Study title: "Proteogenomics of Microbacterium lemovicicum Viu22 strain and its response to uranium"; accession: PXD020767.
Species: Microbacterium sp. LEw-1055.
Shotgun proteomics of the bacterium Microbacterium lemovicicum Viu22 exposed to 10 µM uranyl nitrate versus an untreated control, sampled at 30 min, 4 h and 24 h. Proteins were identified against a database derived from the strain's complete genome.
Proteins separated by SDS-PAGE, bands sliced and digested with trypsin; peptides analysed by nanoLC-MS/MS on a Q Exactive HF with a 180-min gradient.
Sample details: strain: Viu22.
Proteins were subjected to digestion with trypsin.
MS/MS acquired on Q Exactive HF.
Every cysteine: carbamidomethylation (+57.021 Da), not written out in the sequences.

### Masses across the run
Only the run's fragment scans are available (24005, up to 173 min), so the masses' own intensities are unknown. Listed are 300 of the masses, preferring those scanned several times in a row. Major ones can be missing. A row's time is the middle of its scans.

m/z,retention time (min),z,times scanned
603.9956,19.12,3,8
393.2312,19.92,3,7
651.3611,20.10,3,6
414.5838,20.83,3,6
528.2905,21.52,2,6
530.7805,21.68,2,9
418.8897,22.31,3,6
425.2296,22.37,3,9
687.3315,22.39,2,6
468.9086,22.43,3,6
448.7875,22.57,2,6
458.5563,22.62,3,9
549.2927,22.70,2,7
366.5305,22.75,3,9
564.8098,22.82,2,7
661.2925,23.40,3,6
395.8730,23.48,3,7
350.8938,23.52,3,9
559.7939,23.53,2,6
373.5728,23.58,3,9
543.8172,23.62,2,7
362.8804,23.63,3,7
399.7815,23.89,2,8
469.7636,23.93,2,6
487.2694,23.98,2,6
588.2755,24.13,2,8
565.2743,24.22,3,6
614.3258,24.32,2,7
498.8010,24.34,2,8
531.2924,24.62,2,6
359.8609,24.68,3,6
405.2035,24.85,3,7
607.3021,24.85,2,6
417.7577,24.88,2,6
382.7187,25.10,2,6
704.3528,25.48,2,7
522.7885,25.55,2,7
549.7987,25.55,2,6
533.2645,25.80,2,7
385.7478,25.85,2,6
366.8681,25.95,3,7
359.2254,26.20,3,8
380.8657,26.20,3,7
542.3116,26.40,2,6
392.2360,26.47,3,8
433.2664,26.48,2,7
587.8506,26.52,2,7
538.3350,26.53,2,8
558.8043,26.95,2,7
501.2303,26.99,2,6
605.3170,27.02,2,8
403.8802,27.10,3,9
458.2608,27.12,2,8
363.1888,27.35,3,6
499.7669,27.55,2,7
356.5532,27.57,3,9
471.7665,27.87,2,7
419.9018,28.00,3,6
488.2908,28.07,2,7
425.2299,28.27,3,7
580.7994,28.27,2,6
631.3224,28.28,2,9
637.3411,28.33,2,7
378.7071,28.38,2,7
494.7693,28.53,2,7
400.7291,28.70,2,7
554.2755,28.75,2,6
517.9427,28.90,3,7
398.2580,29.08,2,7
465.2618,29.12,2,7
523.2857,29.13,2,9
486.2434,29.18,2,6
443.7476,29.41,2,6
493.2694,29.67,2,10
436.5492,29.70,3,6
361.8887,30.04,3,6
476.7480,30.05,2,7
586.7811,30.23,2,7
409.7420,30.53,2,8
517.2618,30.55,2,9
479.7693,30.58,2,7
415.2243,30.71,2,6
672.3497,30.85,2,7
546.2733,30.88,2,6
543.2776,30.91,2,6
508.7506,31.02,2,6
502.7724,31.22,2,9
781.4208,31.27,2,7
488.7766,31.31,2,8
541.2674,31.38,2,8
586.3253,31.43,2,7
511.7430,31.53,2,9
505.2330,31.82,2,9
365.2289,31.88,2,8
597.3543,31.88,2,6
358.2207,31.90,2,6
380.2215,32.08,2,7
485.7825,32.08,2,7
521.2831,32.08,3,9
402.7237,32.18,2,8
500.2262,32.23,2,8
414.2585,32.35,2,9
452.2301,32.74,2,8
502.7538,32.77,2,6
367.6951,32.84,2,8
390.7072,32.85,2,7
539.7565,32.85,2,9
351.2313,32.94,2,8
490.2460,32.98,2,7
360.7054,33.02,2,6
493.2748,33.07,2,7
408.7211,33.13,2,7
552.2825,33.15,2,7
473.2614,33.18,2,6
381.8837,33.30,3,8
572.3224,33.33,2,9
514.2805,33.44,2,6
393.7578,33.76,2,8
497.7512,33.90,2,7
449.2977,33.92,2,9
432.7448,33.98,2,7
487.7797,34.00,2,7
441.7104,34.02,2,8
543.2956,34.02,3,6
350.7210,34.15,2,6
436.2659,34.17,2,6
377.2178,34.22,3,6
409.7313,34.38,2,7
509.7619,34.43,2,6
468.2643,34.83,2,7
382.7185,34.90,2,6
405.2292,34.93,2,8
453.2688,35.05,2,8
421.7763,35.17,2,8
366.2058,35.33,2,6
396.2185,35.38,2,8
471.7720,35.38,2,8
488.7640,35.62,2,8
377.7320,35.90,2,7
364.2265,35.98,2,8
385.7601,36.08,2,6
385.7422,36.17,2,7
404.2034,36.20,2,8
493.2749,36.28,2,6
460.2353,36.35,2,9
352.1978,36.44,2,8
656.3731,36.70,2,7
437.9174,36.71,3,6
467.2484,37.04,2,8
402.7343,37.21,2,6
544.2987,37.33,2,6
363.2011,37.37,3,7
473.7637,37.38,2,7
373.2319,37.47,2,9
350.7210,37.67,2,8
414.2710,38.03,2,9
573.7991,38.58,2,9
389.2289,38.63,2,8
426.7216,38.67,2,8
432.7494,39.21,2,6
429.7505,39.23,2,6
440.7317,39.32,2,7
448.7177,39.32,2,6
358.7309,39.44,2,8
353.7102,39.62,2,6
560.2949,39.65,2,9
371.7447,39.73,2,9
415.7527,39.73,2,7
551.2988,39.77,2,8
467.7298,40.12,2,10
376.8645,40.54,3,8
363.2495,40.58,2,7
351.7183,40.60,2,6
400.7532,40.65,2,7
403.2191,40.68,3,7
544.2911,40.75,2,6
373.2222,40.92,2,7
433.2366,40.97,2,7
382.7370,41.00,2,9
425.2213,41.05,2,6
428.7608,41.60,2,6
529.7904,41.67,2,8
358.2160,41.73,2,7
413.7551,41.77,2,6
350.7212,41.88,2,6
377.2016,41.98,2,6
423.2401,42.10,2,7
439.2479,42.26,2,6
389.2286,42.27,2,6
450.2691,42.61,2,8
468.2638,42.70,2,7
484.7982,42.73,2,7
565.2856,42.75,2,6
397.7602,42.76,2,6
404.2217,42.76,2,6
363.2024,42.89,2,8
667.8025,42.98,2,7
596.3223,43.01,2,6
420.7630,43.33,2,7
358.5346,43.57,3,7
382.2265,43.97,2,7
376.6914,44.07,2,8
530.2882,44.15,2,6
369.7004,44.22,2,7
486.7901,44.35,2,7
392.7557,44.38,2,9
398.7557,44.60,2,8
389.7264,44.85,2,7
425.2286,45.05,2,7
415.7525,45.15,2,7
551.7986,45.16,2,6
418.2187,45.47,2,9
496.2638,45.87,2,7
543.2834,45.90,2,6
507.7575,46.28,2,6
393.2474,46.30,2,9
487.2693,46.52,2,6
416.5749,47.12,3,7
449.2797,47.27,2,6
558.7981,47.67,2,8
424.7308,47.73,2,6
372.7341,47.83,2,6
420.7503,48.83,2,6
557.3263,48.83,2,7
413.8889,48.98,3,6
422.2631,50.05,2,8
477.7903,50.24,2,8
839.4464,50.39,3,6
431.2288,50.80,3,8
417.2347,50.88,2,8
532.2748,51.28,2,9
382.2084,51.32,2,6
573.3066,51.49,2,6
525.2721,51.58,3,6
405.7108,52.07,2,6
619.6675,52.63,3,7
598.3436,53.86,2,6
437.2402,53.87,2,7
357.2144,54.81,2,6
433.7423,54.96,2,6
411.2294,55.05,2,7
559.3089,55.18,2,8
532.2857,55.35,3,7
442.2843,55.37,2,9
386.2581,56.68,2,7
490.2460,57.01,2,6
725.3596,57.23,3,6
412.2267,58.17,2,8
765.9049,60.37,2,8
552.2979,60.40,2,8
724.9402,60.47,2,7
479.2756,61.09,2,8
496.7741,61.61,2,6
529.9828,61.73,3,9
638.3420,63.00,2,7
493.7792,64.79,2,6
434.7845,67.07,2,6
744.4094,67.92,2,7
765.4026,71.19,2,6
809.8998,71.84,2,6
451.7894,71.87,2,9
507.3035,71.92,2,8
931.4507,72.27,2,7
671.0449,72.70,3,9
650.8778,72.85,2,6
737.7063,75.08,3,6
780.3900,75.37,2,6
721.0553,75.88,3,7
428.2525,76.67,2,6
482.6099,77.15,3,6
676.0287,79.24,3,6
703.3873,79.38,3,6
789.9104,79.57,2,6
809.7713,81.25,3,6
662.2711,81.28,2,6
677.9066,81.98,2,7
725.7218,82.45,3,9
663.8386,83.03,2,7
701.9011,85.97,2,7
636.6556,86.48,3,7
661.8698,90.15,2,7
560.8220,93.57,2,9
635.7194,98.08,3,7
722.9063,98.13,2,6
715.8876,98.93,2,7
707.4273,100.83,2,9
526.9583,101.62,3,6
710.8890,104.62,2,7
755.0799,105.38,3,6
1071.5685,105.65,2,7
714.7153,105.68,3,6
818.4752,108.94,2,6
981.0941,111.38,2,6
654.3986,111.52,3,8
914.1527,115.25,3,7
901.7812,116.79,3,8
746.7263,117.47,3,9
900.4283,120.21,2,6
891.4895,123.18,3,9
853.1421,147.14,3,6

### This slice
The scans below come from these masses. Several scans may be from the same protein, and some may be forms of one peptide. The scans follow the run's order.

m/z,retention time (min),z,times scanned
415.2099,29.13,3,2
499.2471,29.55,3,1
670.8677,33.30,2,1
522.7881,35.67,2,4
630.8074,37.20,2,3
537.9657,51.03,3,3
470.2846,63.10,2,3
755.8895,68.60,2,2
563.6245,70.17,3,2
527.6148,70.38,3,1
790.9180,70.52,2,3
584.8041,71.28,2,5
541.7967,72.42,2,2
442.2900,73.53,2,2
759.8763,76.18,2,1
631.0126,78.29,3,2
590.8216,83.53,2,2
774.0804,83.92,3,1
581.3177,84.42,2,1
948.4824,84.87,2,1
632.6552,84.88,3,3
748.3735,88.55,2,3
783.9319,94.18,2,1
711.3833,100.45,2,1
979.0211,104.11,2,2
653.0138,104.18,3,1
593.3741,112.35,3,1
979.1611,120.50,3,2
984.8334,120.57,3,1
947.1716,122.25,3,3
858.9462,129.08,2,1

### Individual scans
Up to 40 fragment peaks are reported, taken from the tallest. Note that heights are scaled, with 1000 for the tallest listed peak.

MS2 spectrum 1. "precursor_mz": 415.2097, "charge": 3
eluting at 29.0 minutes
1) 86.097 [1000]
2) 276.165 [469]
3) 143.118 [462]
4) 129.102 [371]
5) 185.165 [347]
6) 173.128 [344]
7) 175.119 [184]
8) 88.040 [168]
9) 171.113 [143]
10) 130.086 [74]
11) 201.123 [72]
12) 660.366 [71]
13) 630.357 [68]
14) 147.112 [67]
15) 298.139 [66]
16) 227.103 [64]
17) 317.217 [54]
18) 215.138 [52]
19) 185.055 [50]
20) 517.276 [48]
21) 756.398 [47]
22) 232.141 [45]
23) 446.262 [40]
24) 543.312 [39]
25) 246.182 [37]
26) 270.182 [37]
Best candidate: DNDDKLPEAVK
ID confidence: 99%
Lower-ranked matches: none close
Peak assignments: 86.10 = imm(L/I) | 129.10 = y1-H2O | 88.04 = a1 | 130.09 = y1-NH3 | 147.11 = y1 | 298.14 = PEA internal | 317.22 = y3 | 446.26 = y4 | 543.31 = y5 | 246.18 = y2

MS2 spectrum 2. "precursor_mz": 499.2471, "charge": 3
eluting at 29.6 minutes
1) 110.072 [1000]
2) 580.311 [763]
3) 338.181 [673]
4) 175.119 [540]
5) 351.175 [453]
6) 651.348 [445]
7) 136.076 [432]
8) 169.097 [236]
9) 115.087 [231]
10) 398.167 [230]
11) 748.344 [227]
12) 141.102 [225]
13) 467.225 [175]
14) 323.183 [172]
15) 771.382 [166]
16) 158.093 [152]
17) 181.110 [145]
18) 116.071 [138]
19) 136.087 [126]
Best candidate: AAAHPGGADPALEYR
ID confidence: 99%
Lower-ranked matches: none close
Peak assignments: 110.07 = imm(H) | 580.31 = y4 | 338.18 = y2 | 175.12 = y1 | 351.18 = b4 | 651.35 = y5 | 136.08 = imm(Y) | 169.10 = PA internal | 115.09 = a2 | 398.17 = PGGAD internal | 748.34 = b9 | 141.10 = PA-CO internal | 467.23 = y3 | 323.18 = a4 | 158.09 = y1-NH3

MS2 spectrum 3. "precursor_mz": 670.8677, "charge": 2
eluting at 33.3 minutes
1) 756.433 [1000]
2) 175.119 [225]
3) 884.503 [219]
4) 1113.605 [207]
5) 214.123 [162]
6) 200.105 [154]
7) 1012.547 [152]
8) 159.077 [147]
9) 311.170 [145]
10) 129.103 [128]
Best candidate: AGVTGAQPSVQAVR
ID confidence: 90%
Lower-ranked matches: none close
Peak assignments: 756.43 = y7 | 175.12 = y1 | 884.50 = y8 | 1113.61 = y11 | 1012.55 = y10 | 159.08 = TG internal | 311.17 = b4-H2O

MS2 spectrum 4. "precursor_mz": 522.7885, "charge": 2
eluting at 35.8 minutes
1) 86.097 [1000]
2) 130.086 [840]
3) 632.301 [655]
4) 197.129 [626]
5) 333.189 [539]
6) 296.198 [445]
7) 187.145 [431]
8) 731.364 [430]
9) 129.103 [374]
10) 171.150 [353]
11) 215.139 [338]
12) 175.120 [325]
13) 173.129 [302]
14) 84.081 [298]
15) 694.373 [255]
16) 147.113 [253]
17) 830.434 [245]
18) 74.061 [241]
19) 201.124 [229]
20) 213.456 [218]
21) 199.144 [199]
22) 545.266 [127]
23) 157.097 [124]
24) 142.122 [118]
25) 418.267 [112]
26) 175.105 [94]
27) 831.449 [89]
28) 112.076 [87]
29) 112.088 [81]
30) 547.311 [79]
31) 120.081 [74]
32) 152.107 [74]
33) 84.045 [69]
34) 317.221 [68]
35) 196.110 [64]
Best candidate: LTVVSPDTGR
ID confidence: 99%
Lower-ranked matches: none close
Peak assignments: 86.10 = imm(L/I) | 632.30 = y6 | 197.13 = b2-H2O | 333.19 = y3 | 296.20 = b3-H2O | 187.15 = a2 | 731.36 = y7 | 171.15 = VV-CO internal | 215.14 = b2 | 175.12 = y1 | 173.13 = TV-CO internal | 694.37 = b7-H2O | 830.43 = y8 | 74.06 = imm(T) | 201.12 = TV internal | 199.14 = VV internal | 545.27 = y5 | 112.09 = imm(R-NH3)

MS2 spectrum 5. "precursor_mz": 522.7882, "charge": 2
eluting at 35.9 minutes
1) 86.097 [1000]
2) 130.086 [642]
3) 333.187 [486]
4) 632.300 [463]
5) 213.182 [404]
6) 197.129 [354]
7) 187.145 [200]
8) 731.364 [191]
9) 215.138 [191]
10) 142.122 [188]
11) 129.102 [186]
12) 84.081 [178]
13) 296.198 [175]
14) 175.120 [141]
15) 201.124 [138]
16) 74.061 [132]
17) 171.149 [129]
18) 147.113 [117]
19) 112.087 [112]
Same precursor as scan 4 and at about the same time. The peaks in common include that scan's b2, y1, y3, y6 and y7.
Best candidate: LTVVSPDTGR
ID confidence: 99%
Lower-ranked matches: none close
Peak assignments: 86.10 = imm(L/I) | 333.19 = y3 | 632.30 = y6 | 197.13 = b2-H2O | 187.15 = a2 | 731.36 = y7 | 215.14 = b2 | 296.20 = b3-H2O | 175.12 = y1 | 201.12 = TV internal | 74.06 = imm(T) | 112.09 = imm(R-NH3)

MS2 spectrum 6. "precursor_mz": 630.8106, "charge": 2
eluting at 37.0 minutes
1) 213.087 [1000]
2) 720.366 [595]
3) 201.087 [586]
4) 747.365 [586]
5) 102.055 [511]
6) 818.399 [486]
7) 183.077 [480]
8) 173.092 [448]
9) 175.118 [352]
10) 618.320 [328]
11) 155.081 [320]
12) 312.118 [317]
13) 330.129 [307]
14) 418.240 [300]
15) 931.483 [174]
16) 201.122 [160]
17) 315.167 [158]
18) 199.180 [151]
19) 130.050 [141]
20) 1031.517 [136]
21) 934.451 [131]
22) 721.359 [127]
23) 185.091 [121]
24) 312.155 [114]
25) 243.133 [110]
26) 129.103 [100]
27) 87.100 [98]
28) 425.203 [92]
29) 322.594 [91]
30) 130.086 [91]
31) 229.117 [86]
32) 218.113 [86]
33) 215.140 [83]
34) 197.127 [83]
Best candidate: EAELAEAETAAR
ID confidence: 90%
Lower-ranked matches: none close
Peak assignments: 201.09 = b2 | 747.37 = y7 | 102.06 = a1 | 818.40 = y8 | 183.08 = b2-H2O | 173.09 = a2 | 175.12 = y1 | 618.32 = y6 | 312.12 = b3-H2O | 330.13 = b3 | 418.24 = y4 | 931.48 = y9 | 243.13 = EL internal | 425.20 = b4-H2O | 215.14 = EL-CO internal

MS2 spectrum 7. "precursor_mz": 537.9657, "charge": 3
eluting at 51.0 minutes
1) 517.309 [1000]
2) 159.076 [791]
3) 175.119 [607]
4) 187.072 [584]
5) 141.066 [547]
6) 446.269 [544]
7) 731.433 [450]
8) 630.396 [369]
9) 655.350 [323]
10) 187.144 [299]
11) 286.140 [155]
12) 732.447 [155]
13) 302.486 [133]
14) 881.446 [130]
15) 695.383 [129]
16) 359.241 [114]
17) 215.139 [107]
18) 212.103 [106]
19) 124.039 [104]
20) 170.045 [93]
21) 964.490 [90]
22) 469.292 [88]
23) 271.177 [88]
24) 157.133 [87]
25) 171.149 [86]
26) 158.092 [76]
Best candidate: GEVVRNPETIASAIR
ID confidence: 99%
Lower-ranked matches: none close
Peak assignments: 517.31 = y5 | 159.08 = a2 | 175.12 = y1 | 187.07 = b2 | 446.27 = y4 | 731.43 = y7 | 630.40 = y6 | 655.35 = b6 | 187.14 = TI-CO internal | 286.14 = b3 | 881.45 = b8 | 359.24 = y3 | 215.14 = TI internal | 212.10 = NP internal | 964.49 = b9-H2O | 469.29 = VVRN internal | 271.18 = y2-NH3 | 158.09 = y1-NH3

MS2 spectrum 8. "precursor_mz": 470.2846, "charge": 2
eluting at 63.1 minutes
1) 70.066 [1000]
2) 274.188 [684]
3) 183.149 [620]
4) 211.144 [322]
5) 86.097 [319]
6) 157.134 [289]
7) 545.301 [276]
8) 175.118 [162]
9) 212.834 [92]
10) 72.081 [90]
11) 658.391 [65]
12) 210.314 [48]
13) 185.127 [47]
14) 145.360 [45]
Best candidate: ALPLVGDVR
ID confidence: 70%
Lower-ranked matches: ALPIVGDVR, 25%
Leucine and isoleucine cannot be told apart here.
Protein: Short chain dehydrogenase (MTE01_30440, A0A4Y3QQA6, Microbacterium testaceum)
Peak assignments for the first candidate: 70.07 = imm(P) | 274.19 = y2 | 183.15 = LP-CO internal | 211.14 = LP internal | 86.10 = imm(L/I) | 157.13 = a2 | 545.30 = y5 | 175.12 = y1 | 72.08 = imm(V) | 658.39 = y6 | 185.13 = b2

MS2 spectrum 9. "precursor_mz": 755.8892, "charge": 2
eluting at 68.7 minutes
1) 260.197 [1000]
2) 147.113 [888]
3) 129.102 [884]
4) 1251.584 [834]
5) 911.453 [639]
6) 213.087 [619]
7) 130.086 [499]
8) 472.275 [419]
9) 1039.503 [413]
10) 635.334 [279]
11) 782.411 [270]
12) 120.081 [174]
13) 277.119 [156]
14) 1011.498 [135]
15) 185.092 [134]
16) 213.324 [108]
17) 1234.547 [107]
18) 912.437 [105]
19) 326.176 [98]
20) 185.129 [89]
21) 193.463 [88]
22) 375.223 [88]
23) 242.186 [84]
Best candidate: RMFTVFEQPDLK
ID confidence: 99%
Lower-ranked matches: none close
Peak assignments: 260.20 = y2 | 147.11 = y1 | 129.10 = y1-H2O | 1251.58 = b10 | 911.45 = b7 | 213.09 = PD internal | 130.09 = y1-NH3 | 472.28 = y4 | 1039.50 = b8 | 635.33 = b5 | 120.08 = imm(F) | 277.12 = FE internal | 185.09 = PD-CO internal | 1234.55 = b10-NH3 | 375.22 = y3 | 242.19 = y2-H2O

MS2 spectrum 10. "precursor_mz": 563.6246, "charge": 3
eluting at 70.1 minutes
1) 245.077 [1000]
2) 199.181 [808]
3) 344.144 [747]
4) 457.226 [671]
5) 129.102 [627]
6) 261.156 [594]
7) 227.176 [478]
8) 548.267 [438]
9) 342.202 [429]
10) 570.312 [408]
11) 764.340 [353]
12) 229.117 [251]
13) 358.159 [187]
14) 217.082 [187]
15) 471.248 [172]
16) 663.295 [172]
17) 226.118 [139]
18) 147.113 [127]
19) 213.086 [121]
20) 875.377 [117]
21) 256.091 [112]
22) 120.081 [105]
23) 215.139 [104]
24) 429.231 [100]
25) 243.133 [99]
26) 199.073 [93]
Best candidate: IIDEVLIETDGTENK
ID confidence: 99%
Lower-ranked matches: none close
Peak assignments: 245.08 = DE internal | 199.18 = a2 | 344.14 = DEV internal | 457.23 = IDEV internal | 129.10 = y1-H2O | 261.16 = y2 | 227.18 = b2 | 548.27 = y5 | 342.20 = b3 | 570.31 = b5 | 764.34 = y7 | 229.12 = ID internal | 358.16 = IDE internal | 217.08 = TD internal | 471.25 = b4 | 663.30 = y6 | 147.11 = y1 | 875.38 = y8-H2O | 215.14 = IE-CO internal | 243.13 = IE internal | 199.07 = TD-H2O internal

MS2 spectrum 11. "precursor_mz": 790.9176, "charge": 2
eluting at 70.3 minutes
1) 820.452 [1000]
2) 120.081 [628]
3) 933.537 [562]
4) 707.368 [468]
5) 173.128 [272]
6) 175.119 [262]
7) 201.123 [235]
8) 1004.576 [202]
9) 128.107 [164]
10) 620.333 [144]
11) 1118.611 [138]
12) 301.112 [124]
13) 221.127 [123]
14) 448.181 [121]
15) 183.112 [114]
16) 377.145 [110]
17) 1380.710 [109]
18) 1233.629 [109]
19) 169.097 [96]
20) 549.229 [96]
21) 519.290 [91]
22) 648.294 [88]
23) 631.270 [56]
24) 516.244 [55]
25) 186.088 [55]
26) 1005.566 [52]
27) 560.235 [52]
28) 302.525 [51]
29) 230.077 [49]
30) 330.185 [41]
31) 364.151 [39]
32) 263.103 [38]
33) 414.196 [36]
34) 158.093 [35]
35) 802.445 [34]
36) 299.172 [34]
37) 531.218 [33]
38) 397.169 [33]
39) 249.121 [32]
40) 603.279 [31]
Best candidate: VTFDNAIISTGSTVR
ID confidence: 99%
Lower-ranked matches: none close
Peak assignments: 820.45 = y8 | 120.08 = imm(F) | 933.54 = y9 | 707.37 = y7 | 173.13 = a2 | 175.12 = y1 | 201.12 = b2 | 1004.58 = y10 | 620.33 = y6 | 1118.61 = y11 | 301.11 = DNA internal | 221.13 = TF-CO internal | 448.18 = FDNA internal | 183.11 = b2-H2O | 377.15 = FDN internal | 1380.71 = y13 | 1233.63 = y12 | 519.29 = y5 | 648.29 = b6 | 631.27 = b6-NH3 | 186.09 = NA internal | 560.24 = b5-NH3 | 230.08 = DN internal | 330.19 = b3-H2O | 364.15 = TFD internal | 263.10 = FD internal | 414.20 = DNAI internal | 158.09 = y1-NH3 | 802.45 = y8-H2O | 299.17 = NAI internal | 249.12 = TF internal

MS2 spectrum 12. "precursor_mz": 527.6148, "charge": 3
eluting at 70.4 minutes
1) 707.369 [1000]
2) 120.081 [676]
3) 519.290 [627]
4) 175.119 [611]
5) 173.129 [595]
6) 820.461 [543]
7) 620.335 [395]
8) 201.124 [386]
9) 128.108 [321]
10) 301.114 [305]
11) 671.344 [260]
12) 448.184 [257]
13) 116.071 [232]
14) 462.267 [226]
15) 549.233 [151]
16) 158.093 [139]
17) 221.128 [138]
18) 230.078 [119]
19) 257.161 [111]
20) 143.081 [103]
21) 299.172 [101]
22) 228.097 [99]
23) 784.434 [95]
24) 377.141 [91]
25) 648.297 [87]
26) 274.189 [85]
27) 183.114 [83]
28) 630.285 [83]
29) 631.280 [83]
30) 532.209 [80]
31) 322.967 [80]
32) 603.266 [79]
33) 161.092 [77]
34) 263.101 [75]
The same neutral mass as scan 11, in a different charge state and at about the same time. The peaks in common include that scan's b2, b6, y1, y5, y6, y7 and y8.
Best candidate: VTFDNAIISTGSTVR
ID confidence: 99%
Lower-ranked matches: none close
Peak assignments: 707.37 = y7 | 120.08 = imm(F) | 519.29 = y5 | 175.12 = y1 | 173.13 = a2 | 820.46 = y8 | 620.34 = y6 | 201.12 = b2 | 301.11 = DNA internal | 448.18 = FDNA internal | 462.27 = y4 | 158.09 = y1-NH3 | 230.08 = DN internal | 257.16 = y2-NH3 | 299.17 = NAI internal | 648.30 = b6 | 274.19 = y2 | 183.11 = b2-H2O | 630.29 = b6-H2O | 631.28 = b6-NH3 | 263.10 = FD internal

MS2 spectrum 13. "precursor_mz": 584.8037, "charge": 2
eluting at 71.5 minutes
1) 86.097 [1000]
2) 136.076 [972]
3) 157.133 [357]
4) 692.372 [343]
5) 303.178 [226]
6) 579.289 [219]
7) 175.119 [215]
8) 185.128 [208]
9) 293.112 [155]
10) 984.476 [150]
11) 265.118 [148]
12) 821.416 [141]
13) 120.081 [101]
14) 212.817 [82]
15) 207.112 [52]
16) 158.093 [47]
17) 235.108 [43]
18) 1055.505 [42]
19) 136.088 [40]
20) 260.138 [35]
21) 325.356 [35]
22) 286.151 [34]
Best candidate: LAYELFEQR
ID confidence: 99%
Lower-ranked matches: none close
Peak assignments: 86.10 = imm(L/I) | 136.08 = imm(Y) | 157.13 = a2 | 692.37 = y5 | 303.18 = y2 | 579.29 = y4 | 175.12 = y1 | 185.13 = b2 | 293.11 = YE internal | 984.48 = y7 | 265.12 = YE-CO internal | 821.42 = y6 | 120.08 = imm(F) | 207.11 = AY-CO internal | 158.09 = y1-NH3 | 235.11 = AY internal | 1055.51 = y8 | 286.15 = y2-NH3

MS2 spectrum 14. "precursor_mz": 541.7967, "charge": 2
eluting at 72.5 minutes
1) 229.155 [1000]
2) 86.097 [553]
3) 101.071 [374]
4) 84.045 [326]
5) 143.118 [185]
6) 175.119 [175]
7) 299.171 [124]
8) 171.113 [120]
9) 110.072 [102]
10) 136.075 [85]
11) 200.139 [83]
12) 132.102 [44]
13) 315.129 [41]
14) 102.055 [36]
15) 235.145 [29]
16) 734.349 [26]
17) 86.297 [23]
Best candidate: GLQAENIQPL
ID confidence: 90%
Lower-ranked matches: none close
Peak assignments: 229.16 = y2 | 86.10 = imm(L/I) | 101.07 = imm(Q) | 84.05 = imm(E-H2O) | 143.12 = a2 | 299.17 = b3 | 171.11 = b2 | 132.10 = y1 | 315.13 = AEN internal | 102.06 = imm(E)

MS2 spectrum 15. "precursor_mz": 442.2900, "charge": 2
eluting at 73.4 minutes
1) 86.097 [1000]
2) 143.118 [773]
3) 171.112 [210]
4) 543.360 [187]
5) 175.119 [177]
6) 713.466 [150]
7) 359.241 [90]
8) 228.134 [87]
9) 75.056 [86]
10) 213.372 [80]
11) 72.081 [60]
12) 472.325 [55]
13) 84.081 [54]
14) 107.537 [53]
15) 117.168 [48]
Best candidate: GIGLAIALR
ID confidence: 99%
Lower-ranked matches: none close
Protein: Short chain dehydrogenase (MTE01_30440, A0A4Y3QQA6, Microbacterium testaceum)
Peak assignments: 86.10 = imm(L/I) | 143.12 = a2 | 171.11 = b2 | 543.36 = y5 | 175.12 = y1 | 713.47 = y7 | 359.24 = y3 | 228.13 = b3 | 472.33 = y4

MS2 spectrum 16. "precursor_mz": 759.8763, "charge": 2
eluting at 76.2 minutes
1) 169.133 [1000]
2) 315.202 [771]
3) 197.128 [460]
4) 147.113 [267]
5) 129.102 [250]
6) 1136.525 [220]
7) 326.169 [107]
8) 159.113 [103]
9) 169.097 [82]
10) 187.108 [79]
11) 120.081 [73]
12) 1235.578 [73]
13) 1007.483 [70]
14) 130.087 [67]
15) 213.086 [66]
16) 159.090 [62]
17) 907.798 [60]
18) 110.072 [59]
Best candidate: VSPVETEFWEPAK
ID confidence: 99%
Lower-ranked matches: none close
Peak assignments: 169.13 = PV-CO internal | 315.20 = y3 | 197.13 = PV internal | 147.11 = y1 | 129.10 = y1-H2O | 1136.53 = y9 | 326.17 = PVE internal | 159.11 = a2 | 169.10 = b2-H2O | 187.11 = b2 | 120.08 = imm(F) | 1007.48 = y8 | 130.09 = y1-NH3 | 159.09 = imm(W)

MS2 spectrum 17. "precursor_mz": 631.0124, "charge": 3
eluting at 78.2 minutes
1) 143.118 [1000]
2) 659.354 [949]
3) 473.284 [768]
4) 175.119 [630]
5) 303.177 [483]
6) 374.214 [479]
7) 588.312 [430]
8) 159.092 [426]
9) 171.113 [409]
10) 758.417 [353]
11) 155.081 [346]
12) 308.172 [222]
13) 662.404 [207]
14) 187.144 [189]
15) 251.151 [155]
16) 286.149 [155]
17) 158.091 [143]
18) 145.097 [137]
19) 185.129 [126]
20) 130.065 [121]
Best candidate: AVLGLHAPMATAVADVAGAR
ID confidence: 90%
Lower-ranked matches: none close
Peak assignments: 143.12 = a2 | 659.35 = y7 | 473.28 = y5 | 175.12 = y1 | 303.18 = y3 | 374.21 = y4 | 588.31 = y6 | 171.11 = b2 | 758.42 = y8 | 308.17 = GLH internal | 662.40 = b7 | 251.15 = LH internal | 286.15 = y3-NH3 | 158.09 = y1-NH3

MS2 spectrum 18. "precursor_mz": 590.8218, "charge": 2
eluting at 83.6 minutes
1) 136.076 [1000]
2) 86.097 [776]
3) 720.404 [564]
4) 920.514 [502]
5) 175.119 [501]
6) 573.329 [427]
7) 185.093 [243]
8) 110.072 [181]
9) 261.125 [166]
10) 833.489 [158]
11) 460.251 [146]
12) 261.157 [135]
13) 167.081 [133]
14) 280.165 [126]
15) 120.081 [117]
Best candidate: YPSIFLVGER
ID confidence: 99%
Lower-ranked matches: none close
Peak assignments: 136.08 = imm(Y) | 86.10 = imm(L/I) | 720.40 = y6 | 920.51 = y8 | 175.12 = y1 | 573.33 = y5 | 185.09 = PS internal | 261.13 = b2 | 833.49 = y7 | 460.25 = y4 | 167.08 = PS-H2O internal | 120.08 = imm(F)

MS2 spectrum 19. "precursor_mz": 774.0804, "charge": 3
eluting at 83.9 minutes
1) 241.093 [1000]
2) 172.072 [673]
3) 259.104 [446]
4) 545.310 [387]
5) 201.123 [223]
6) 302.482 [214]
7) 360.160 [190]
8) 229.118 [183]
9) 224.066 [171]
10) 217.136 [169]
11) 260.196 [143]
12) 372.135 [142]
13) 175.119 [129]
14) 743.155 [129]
Best candidate: NGSMLDIVTQVRPHNIGPMLK
ID confidence: 60%
Lower-ranked matches: none close
Protein: Probable malate:quinone oxidoreductase (mqo, A0A4Y3QKY4, Microbacterium testaceum), if the peptide is right
Peak assignments: 241.09 = b3-H2O | 172.07 = b2 | 259.10 = b3 | 545.31 = y5 | 201.12 = VT internal | 360.16 = MLD internal | 229.12 = LD internal | 260.20 = y2 | 372.14 = b4-H2O

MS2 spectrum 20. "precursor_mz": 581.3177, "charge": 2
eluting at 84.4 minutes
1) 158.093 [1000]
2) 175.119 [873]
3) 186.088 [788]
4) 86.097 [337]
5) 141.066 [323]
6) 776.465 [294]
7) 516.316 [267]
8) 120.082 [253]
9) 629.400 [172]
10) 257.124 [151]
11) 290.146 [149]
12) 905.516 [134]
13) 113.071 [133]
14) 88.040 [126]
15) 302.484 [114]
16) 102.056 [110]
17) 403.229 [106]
Best candidate: NAAEFLLLDR
ID confidence: 99%
Lower-ranked matches: none close
Protein: DUF403 domain-containing protein (DC432_05700, A0A2T7WQQ3, Microbacterium testaceum)
Peak assignments: 158.09 = a2 | 175.12 = y1 | 186.09 = b2 | 86.10 = imm(L/I) | 776.47 = y6 | 516.32 = y4 | 120.08 = imm(F) | 629.40 = y5 | 257.12 = b3 | 290.15 = y2 | 905.52 = y7 | 88.04 = imm(D) | 102.06 = imm(E) | 403.23 = y3

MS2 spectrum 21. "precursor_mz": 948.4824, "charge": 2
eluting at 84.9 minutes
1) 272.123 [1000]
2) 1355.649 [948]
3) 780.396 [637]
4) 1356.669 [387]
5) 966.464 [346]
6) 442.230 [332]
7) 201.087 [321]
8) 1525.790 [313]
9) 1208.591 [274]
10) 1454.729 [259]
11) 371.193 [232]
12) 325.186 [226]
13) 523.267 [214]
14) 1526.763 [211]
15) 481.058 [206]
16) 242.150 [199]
Best candidate: EAAVAVFEIADKESGFGR
ID confidence: 99%
Lower-ranked matches: none close
Peak assignments: 272.12 = b3 | 1355.65 = y12 | 780.40 = y7 | 1356.67 = b13-NH3 | 966.46 = y9 | 442.23 = b5 | 201.09 = b2 | 1208.59 = y11 | 1454.73 = y13 | 371.19 = b4 | 523.27 = y5 | 242.15 = AAV internal

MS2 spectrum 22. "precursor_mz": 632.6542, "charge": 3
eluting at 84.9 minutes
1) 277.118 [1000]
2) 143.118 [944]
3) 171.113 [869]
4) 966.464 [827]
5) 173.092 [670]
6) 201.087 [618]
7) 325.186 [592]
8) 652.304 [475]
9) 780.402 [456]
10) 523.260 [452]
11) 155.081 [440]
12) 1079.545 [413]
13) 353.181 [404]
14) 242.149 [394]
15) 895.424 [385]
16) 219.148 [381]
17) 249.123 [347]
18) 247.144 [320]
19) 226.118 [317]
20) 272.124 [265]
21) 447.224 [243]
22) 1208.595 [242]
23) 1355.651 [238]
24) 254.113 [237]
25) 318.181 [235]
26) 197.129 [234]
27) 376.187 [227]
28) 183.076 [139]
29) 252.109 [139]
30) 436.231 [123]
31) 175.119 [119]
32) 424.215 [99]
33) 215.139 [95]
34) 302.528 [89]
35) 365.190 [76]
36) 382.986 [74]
The same neutral mass as scan 21, at another charge and at about the same time. Shared peaks include scan 21's b2, b3, y5, y7, y9, y11 and y12.
Best candidate: EAAVAVFEIADKESGFGR
ID confidence: 99%
Lower-ranked matches: none close
Peak assignments: 277.12 = FE internal | 143.12 = AV-CO internal | 171.11 = AV internal | 966.46 = y9 | 173.09 = a2 | 201.09 = b2 | 652.30 = y6 | 780.40 = y7 | 523.26 = y5 | 1079.55 = y10 | 353.18 = b4-H2O | 242.15 = AAV internal | 895.42 = y8 | 219.15 = VF-CO internal | 249.12 = FE-CO internal | 247.14 = VF internal | 272.12 = b3 | 447.22 = AVFE internal | 1208.60 = y11 | 1355.65 = y12 | 254.11 = b3-H2O | 318.18 = AVF internal | 376.19 = VFE internal | 183.08 = b2-H2O | 436.23 = y4 | 175.12 = y1 | 424.22 = b5-H2O

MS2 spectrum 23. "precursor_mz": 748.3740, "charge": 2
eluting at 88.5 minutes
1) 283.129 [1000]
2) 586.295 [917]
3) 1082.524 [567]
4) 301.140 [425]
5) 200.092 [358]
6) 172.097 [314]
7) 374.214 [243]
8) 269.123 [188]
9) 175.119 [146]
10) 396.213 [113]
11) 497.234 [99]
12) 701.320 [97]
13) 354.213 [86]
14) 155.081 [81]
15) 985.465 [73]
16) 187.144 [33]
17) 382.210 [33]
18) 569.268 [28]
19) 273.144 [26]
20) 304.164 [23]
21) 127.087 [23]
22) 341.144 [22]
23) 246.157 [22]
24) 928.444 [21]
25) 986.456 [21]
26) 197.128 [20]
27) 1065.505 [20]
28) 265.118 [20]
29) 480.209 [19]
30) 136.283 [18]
Best candidate: no confident match

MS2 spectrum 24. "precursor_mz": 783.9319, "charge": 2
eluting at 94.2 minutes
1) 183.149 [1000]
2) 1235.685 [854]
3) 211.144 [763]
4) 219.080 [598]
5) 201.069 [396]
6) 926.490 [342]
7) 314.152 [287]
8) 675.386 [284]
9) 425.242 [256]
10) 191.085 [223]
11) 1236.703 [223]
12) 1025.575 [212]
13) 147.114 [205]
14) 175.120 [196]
Best candidate: MSLPLVDLHVDLSK
ID confidence: 90%
Lower-ranked matches: none close
Peak assignments: 183.15 = LP-CO internal | 1235.69 = y11 | 211.14 = LP internal | 219.08 = b2 | 201.07 = b2-H2O | 926.49 = y8 | 314.15 = b3-H2O | 675.39 = PLVDLH internal | 425.24 = PLVD internal | 191.09 = a2 | 1025.58 = y9 | 147.11 = y1

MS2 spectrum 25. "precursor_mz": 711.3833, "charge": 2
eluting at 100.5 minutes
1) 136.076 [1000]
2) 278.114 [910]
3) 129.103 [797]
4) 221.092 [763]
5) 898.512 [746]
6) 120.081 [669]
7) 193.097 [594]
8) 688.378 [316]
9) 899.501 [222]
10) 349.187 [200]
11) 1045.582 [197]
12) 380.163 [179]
Best candidate: GYGVFPIGGQWLK
ID confidence: 90%
Lower-ranked matches: none close
Protein: Probable malate:quinone oxidoreductase (mqo, A0A4Y3QKY4, Microbacterium testaceum)
Peak assignments: 136.08 = imm(Y) | 278.11 = b3 | 129.10 = y1-H2O | 221.09 = b2 | 898.51 = y8 | 120.08 = imm(F) | 193.10 = a2 | 688.38 = y6 | 1045.58 = y9

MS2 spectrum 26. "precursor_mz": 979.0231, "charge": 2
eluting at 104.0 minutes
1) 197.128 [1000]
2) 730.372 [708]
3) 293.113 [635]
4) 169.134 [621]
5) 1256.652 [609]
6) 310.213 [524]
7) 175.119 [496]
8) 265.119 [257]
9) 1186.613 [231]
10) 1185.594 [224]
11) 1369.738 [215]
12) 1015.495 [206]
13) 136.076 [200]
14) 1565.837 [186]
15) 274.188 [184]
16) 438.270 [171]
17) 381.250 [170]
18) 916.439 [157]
Best candidate: YEVPVLAGIVADTPEEVR
ID confidence: 90%
Lower-ranked matches: none close
Peak assignments: 197.13 = VP internal | 730.37 = y6 | 293.11 = b2 | 169.13 = VP-CO internal | 1256.65 = y12 | 310.21 = PVL internal | 175.12 = y1 | 265.12 = a2 | 1185.59 = y11 | 1369.74 = y13 | 1015.50 = y9 | 136.08 = imm(Y) | 1565.84 = y15 | 274.19 = y2 | 438.27 = PVLAG internal | 381.25 = PVLA internal | 916.44 = y8

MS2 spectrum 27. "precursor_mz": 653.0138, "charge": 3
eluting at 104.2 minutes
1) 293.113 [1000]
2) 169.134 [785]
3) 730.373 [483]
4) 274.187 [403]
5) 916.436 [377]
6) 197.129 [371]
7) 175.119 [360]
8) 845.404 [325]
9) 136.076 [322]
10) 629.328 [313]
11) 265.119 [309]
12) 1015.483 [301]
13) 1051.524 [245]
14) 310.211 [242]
The same neutral mass as scan 26, at another charge and at about the same time. Shared peaks include that scan's b2, y1, y2, y6 and y8.
Best candidate: YEVPVLAGIVADTPEEVR
ID confidence: 90%
Lower-ranked matches: none close
Peak assignments: 293.11 = b2 | 169.13 = VP-CO internal | 730.37 = y6 | 274.19 = y2 | 916.44 = y8 | 197.13 = VP internal | 175.12 = y1 | 845.40 = y7 | 136.08 = imm(Y) | 629.33 = y5 | 265.12 = a2 | 310.21 = PVL internal

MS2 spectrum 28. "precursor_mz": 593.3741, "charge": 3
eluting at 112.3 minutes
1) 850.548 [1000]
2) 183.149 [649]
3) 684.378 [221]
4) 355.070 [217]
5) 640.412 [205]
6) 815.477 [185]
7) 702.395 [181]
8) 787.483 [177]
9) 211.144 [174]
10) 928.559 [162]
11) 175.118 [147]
Best candidate: RFPSLTILPIAPLLAR
ID confidence: 90%
Lower-ranked matches: none close
Peak assignments: 850.55 = y8 | 183.15 = LP-CO internal | 684.38 = b6-H2O | 640.41 = y6 | 815.48 = b7 | 702.40 = b6 | 787.48 = a7 | 211.14 = LP internal | 928.56 = b8 | 175.12 = y1

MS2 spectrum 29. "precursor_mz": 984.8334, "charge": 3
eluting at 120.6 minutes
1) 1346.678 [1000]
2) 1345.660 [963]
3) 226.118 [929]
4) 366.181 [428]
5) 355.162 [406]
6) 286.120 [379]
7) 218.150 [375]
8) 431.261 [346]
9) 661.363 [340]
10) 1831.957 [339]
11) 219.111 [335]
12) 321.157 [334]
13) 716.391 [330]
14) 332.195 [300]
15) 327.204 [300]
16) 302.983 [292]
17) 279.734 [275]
Best candidate: FAFLASLEPGM[Oxidation]LGQGAPQEQFDGIAAAAK via the M+1 peak
ID confidence: 55%
Lower-ranked matches: FAFLASLEP[Oxidation]GMLGQGAPQEQFDGIAAAAK via the M+1 peak, 5%
The site of the modification is ambiguous.
Peak assignments for the first candidate: 1345.66 = y13 | 226.12 = GAP internal | 366.18 = b3 | 355.16 = PQE internal | 218.15 = y2 | 431.26 = y5 | 219.11 = b2 | 716.39 = y8 | 332.20 = AFL internal | 327.20 = IAAA internal

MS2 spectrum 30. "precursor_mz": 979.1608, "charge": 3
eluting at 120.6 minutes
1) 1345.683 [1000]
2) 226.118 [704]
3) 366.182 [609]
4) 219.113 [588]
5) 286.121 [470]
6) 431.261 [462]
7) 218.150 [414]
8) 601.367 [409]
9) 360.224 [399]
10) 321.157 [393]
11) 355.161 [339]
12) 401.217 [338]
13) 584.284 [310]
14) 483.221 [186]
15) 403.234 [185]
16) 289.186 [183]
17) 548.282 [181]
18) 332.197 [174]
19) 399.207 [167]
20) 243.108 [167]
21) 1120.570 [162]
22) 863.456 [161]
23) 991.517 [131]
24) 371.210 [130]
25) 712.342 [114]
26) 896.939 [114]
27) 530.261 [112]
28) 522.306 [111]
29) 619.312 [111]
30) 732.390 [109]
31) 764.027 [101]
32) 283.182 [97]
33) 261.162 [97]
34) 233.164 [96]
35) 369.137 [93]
Best candidate: FAFLASLEPGMLGQGAPQEQFDGIAAAAK
ID confidence: 90%
Lower-ranked matches: none close
Peak assignments: 1345.68 = y13 | 226.12 = PQ internal | 366.18 = b3 | 219.11 = b2 | 286.12 = PGM internal | 431.26 = y5 | 218.15 = y2 | 601.37 = y7 | 360.22 = y4 | 355.16 = PQE internal | 584.28 = PGMLGQ internal | 483.22 = PQEQ internal | 403.23 = AFLA internal | 289.19 = y3 | 332.20 = AFL internal | 399.21 = PGML internal | 243.11 = GQG internal | 1120.57 = y11 | 863.46 = y9 | 991.52 = y10 | 261.16 = FL internal | 233.16 = FL-CO internal

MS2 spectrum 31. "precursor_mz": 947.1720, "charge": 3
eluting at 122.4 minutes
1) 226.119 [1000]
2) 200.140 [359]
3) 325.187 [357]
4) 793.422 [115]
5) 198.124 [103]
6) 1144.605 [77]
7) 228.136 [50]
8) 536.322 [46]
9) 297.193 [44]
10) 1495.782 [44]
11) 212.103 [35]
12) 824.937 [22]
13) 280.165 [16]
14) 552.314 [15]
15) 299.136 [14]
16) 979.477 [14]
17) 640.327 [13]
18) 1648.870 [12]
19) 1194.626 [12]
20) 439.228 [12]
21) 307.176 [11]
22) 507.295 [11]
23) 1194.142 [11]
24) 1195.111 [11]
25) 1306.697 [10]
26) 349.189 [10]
Best candidate: NIPQVPNSLLDSLEALRADQEFLTR
ID confidence: 90%
Lower-ranked matches: none close
Peak assignments: 226.12 = PQ internal | 200.14 = a2 | 325.19 = b3 | 793.42 = y6 | 198.12 = PQ-CO internal | 1144.61 = y20(2+) | 228.14 = b2 | 536.32 = y4 | 297.19 = a3 | 212.10 = PN internal | 824.94 = y14(2+) | 552.31 = b5 | 299.14 = PNS internal | 979.48 = y8 | 640.33 = PNSLLD internal | 1648.87 = y14 | 439.23 = QVPN internal | 307.18 = b3-H2O | 1194.14 = y21(2+) | 1306.70 = y23(2+)

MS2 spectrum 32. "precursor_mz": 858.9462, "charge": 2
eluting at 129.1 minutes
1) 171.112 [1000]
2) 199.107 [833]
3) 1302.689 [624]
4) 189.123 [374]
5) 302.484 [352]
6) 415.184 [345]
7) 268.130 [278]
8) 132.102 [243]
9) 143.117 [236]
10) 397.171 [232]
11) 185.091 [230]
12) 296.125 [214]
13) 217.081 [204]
Best candidate: TPSETADLMREIIAGL
ID confidence: 90%
Lower-ranked matches: none close
Peak assignments: 171.11 = a2 | 199.11 = b2 | 189.12 = y2 | 415.18 = b4 | 268.13 = b3-H2O | 132.10 = y1 | 397.17 = b4-H2O | 185.09 = PS internal | 217.08 = SE internal

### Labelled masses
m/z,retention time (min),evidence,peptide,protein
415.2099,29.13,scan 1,DNDDKLPEAVK,-
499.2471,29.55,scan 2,AAAHPGGADPALEYR,-
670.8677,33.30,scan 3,AGVTGAQPSVQAVR,-
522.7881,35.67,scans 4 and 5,LTVVSPDTGR,-
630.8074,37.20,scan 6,EAELAEAETAAR,-
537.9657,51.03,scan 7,GEVVRNPETIASAIR,-
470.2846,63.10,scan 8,ALPLVGDVR (I or L uncertain),Short chain dehydrogenase (A0A4Y3QQA6)
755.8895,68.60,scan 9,RMFTVFEQPDLK,-
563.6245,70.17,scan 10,IIDEVLIETDGTENK,-
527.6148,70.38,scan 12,VTFDNAIISTGSTVR,-
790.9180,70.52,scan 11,VTFDNAIISTGSTVR,-
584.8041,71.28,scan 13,LAYELFEQR,-
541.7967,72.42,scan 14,GLQAENIQPL,-
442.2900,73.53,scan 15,GIGLAIALR,Short chain dehydrogenase (A0A4Y3QQA6)
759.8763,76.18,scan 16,VSPVETEFWEPAK,-
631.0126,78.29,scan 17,AVLGLHAPMATAVADVAGAR,-
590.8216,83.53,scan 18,YPSIFLVGER,-
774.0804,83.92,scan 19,NGSMLDIVTQVRPHNIGPMLK (uncertain),"mqo, if the peptide is right"
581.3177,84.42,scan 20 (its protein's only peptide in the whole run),NAAEFLLLDR,DUF403 domain-containing protein (A0A2T7WQQ3) (rests on one peptide)
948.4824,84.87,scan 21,EAAVAVFEIADKESGFGR,-
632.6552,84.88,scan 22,EAAVAVFEIADKESGFGR,-
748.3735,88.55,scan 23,unknown,-
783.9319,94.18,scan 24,MSLPLVDLHVDLSK,-
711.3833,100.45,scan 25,GYGVFPIGGQWLK,mqo
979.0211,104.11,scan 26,YEVPVLAGIVADTPEEVR,-
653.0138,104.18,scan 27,YEVPVLAGIVADTPEEVR,-
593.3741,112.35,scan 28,RFPSLTILPIAPLLAR,-
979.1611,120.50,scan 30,FAFLASLEPGMLGQGAPQEQFDGIAAAAK,-
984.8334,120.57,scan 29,FAFLASLEPGM[Oxidation]LGQGAPQEQFDGIAAAAK via the M+1 peak (uncertain),-
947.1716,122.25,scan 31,NIPQVPNSLLDSLEALRADQEFLTR,-
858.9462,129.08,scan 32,TPSETADLMREIIAGL,-

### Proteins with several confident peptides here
- Scans 8 and 15: 2 peptides of Short chain dehydrogenase (MTE01_30440, A0A4Y3QQA6, Microbacterium testaceum). These scans cover residues 23-31 and 70-78 of its 283 residues.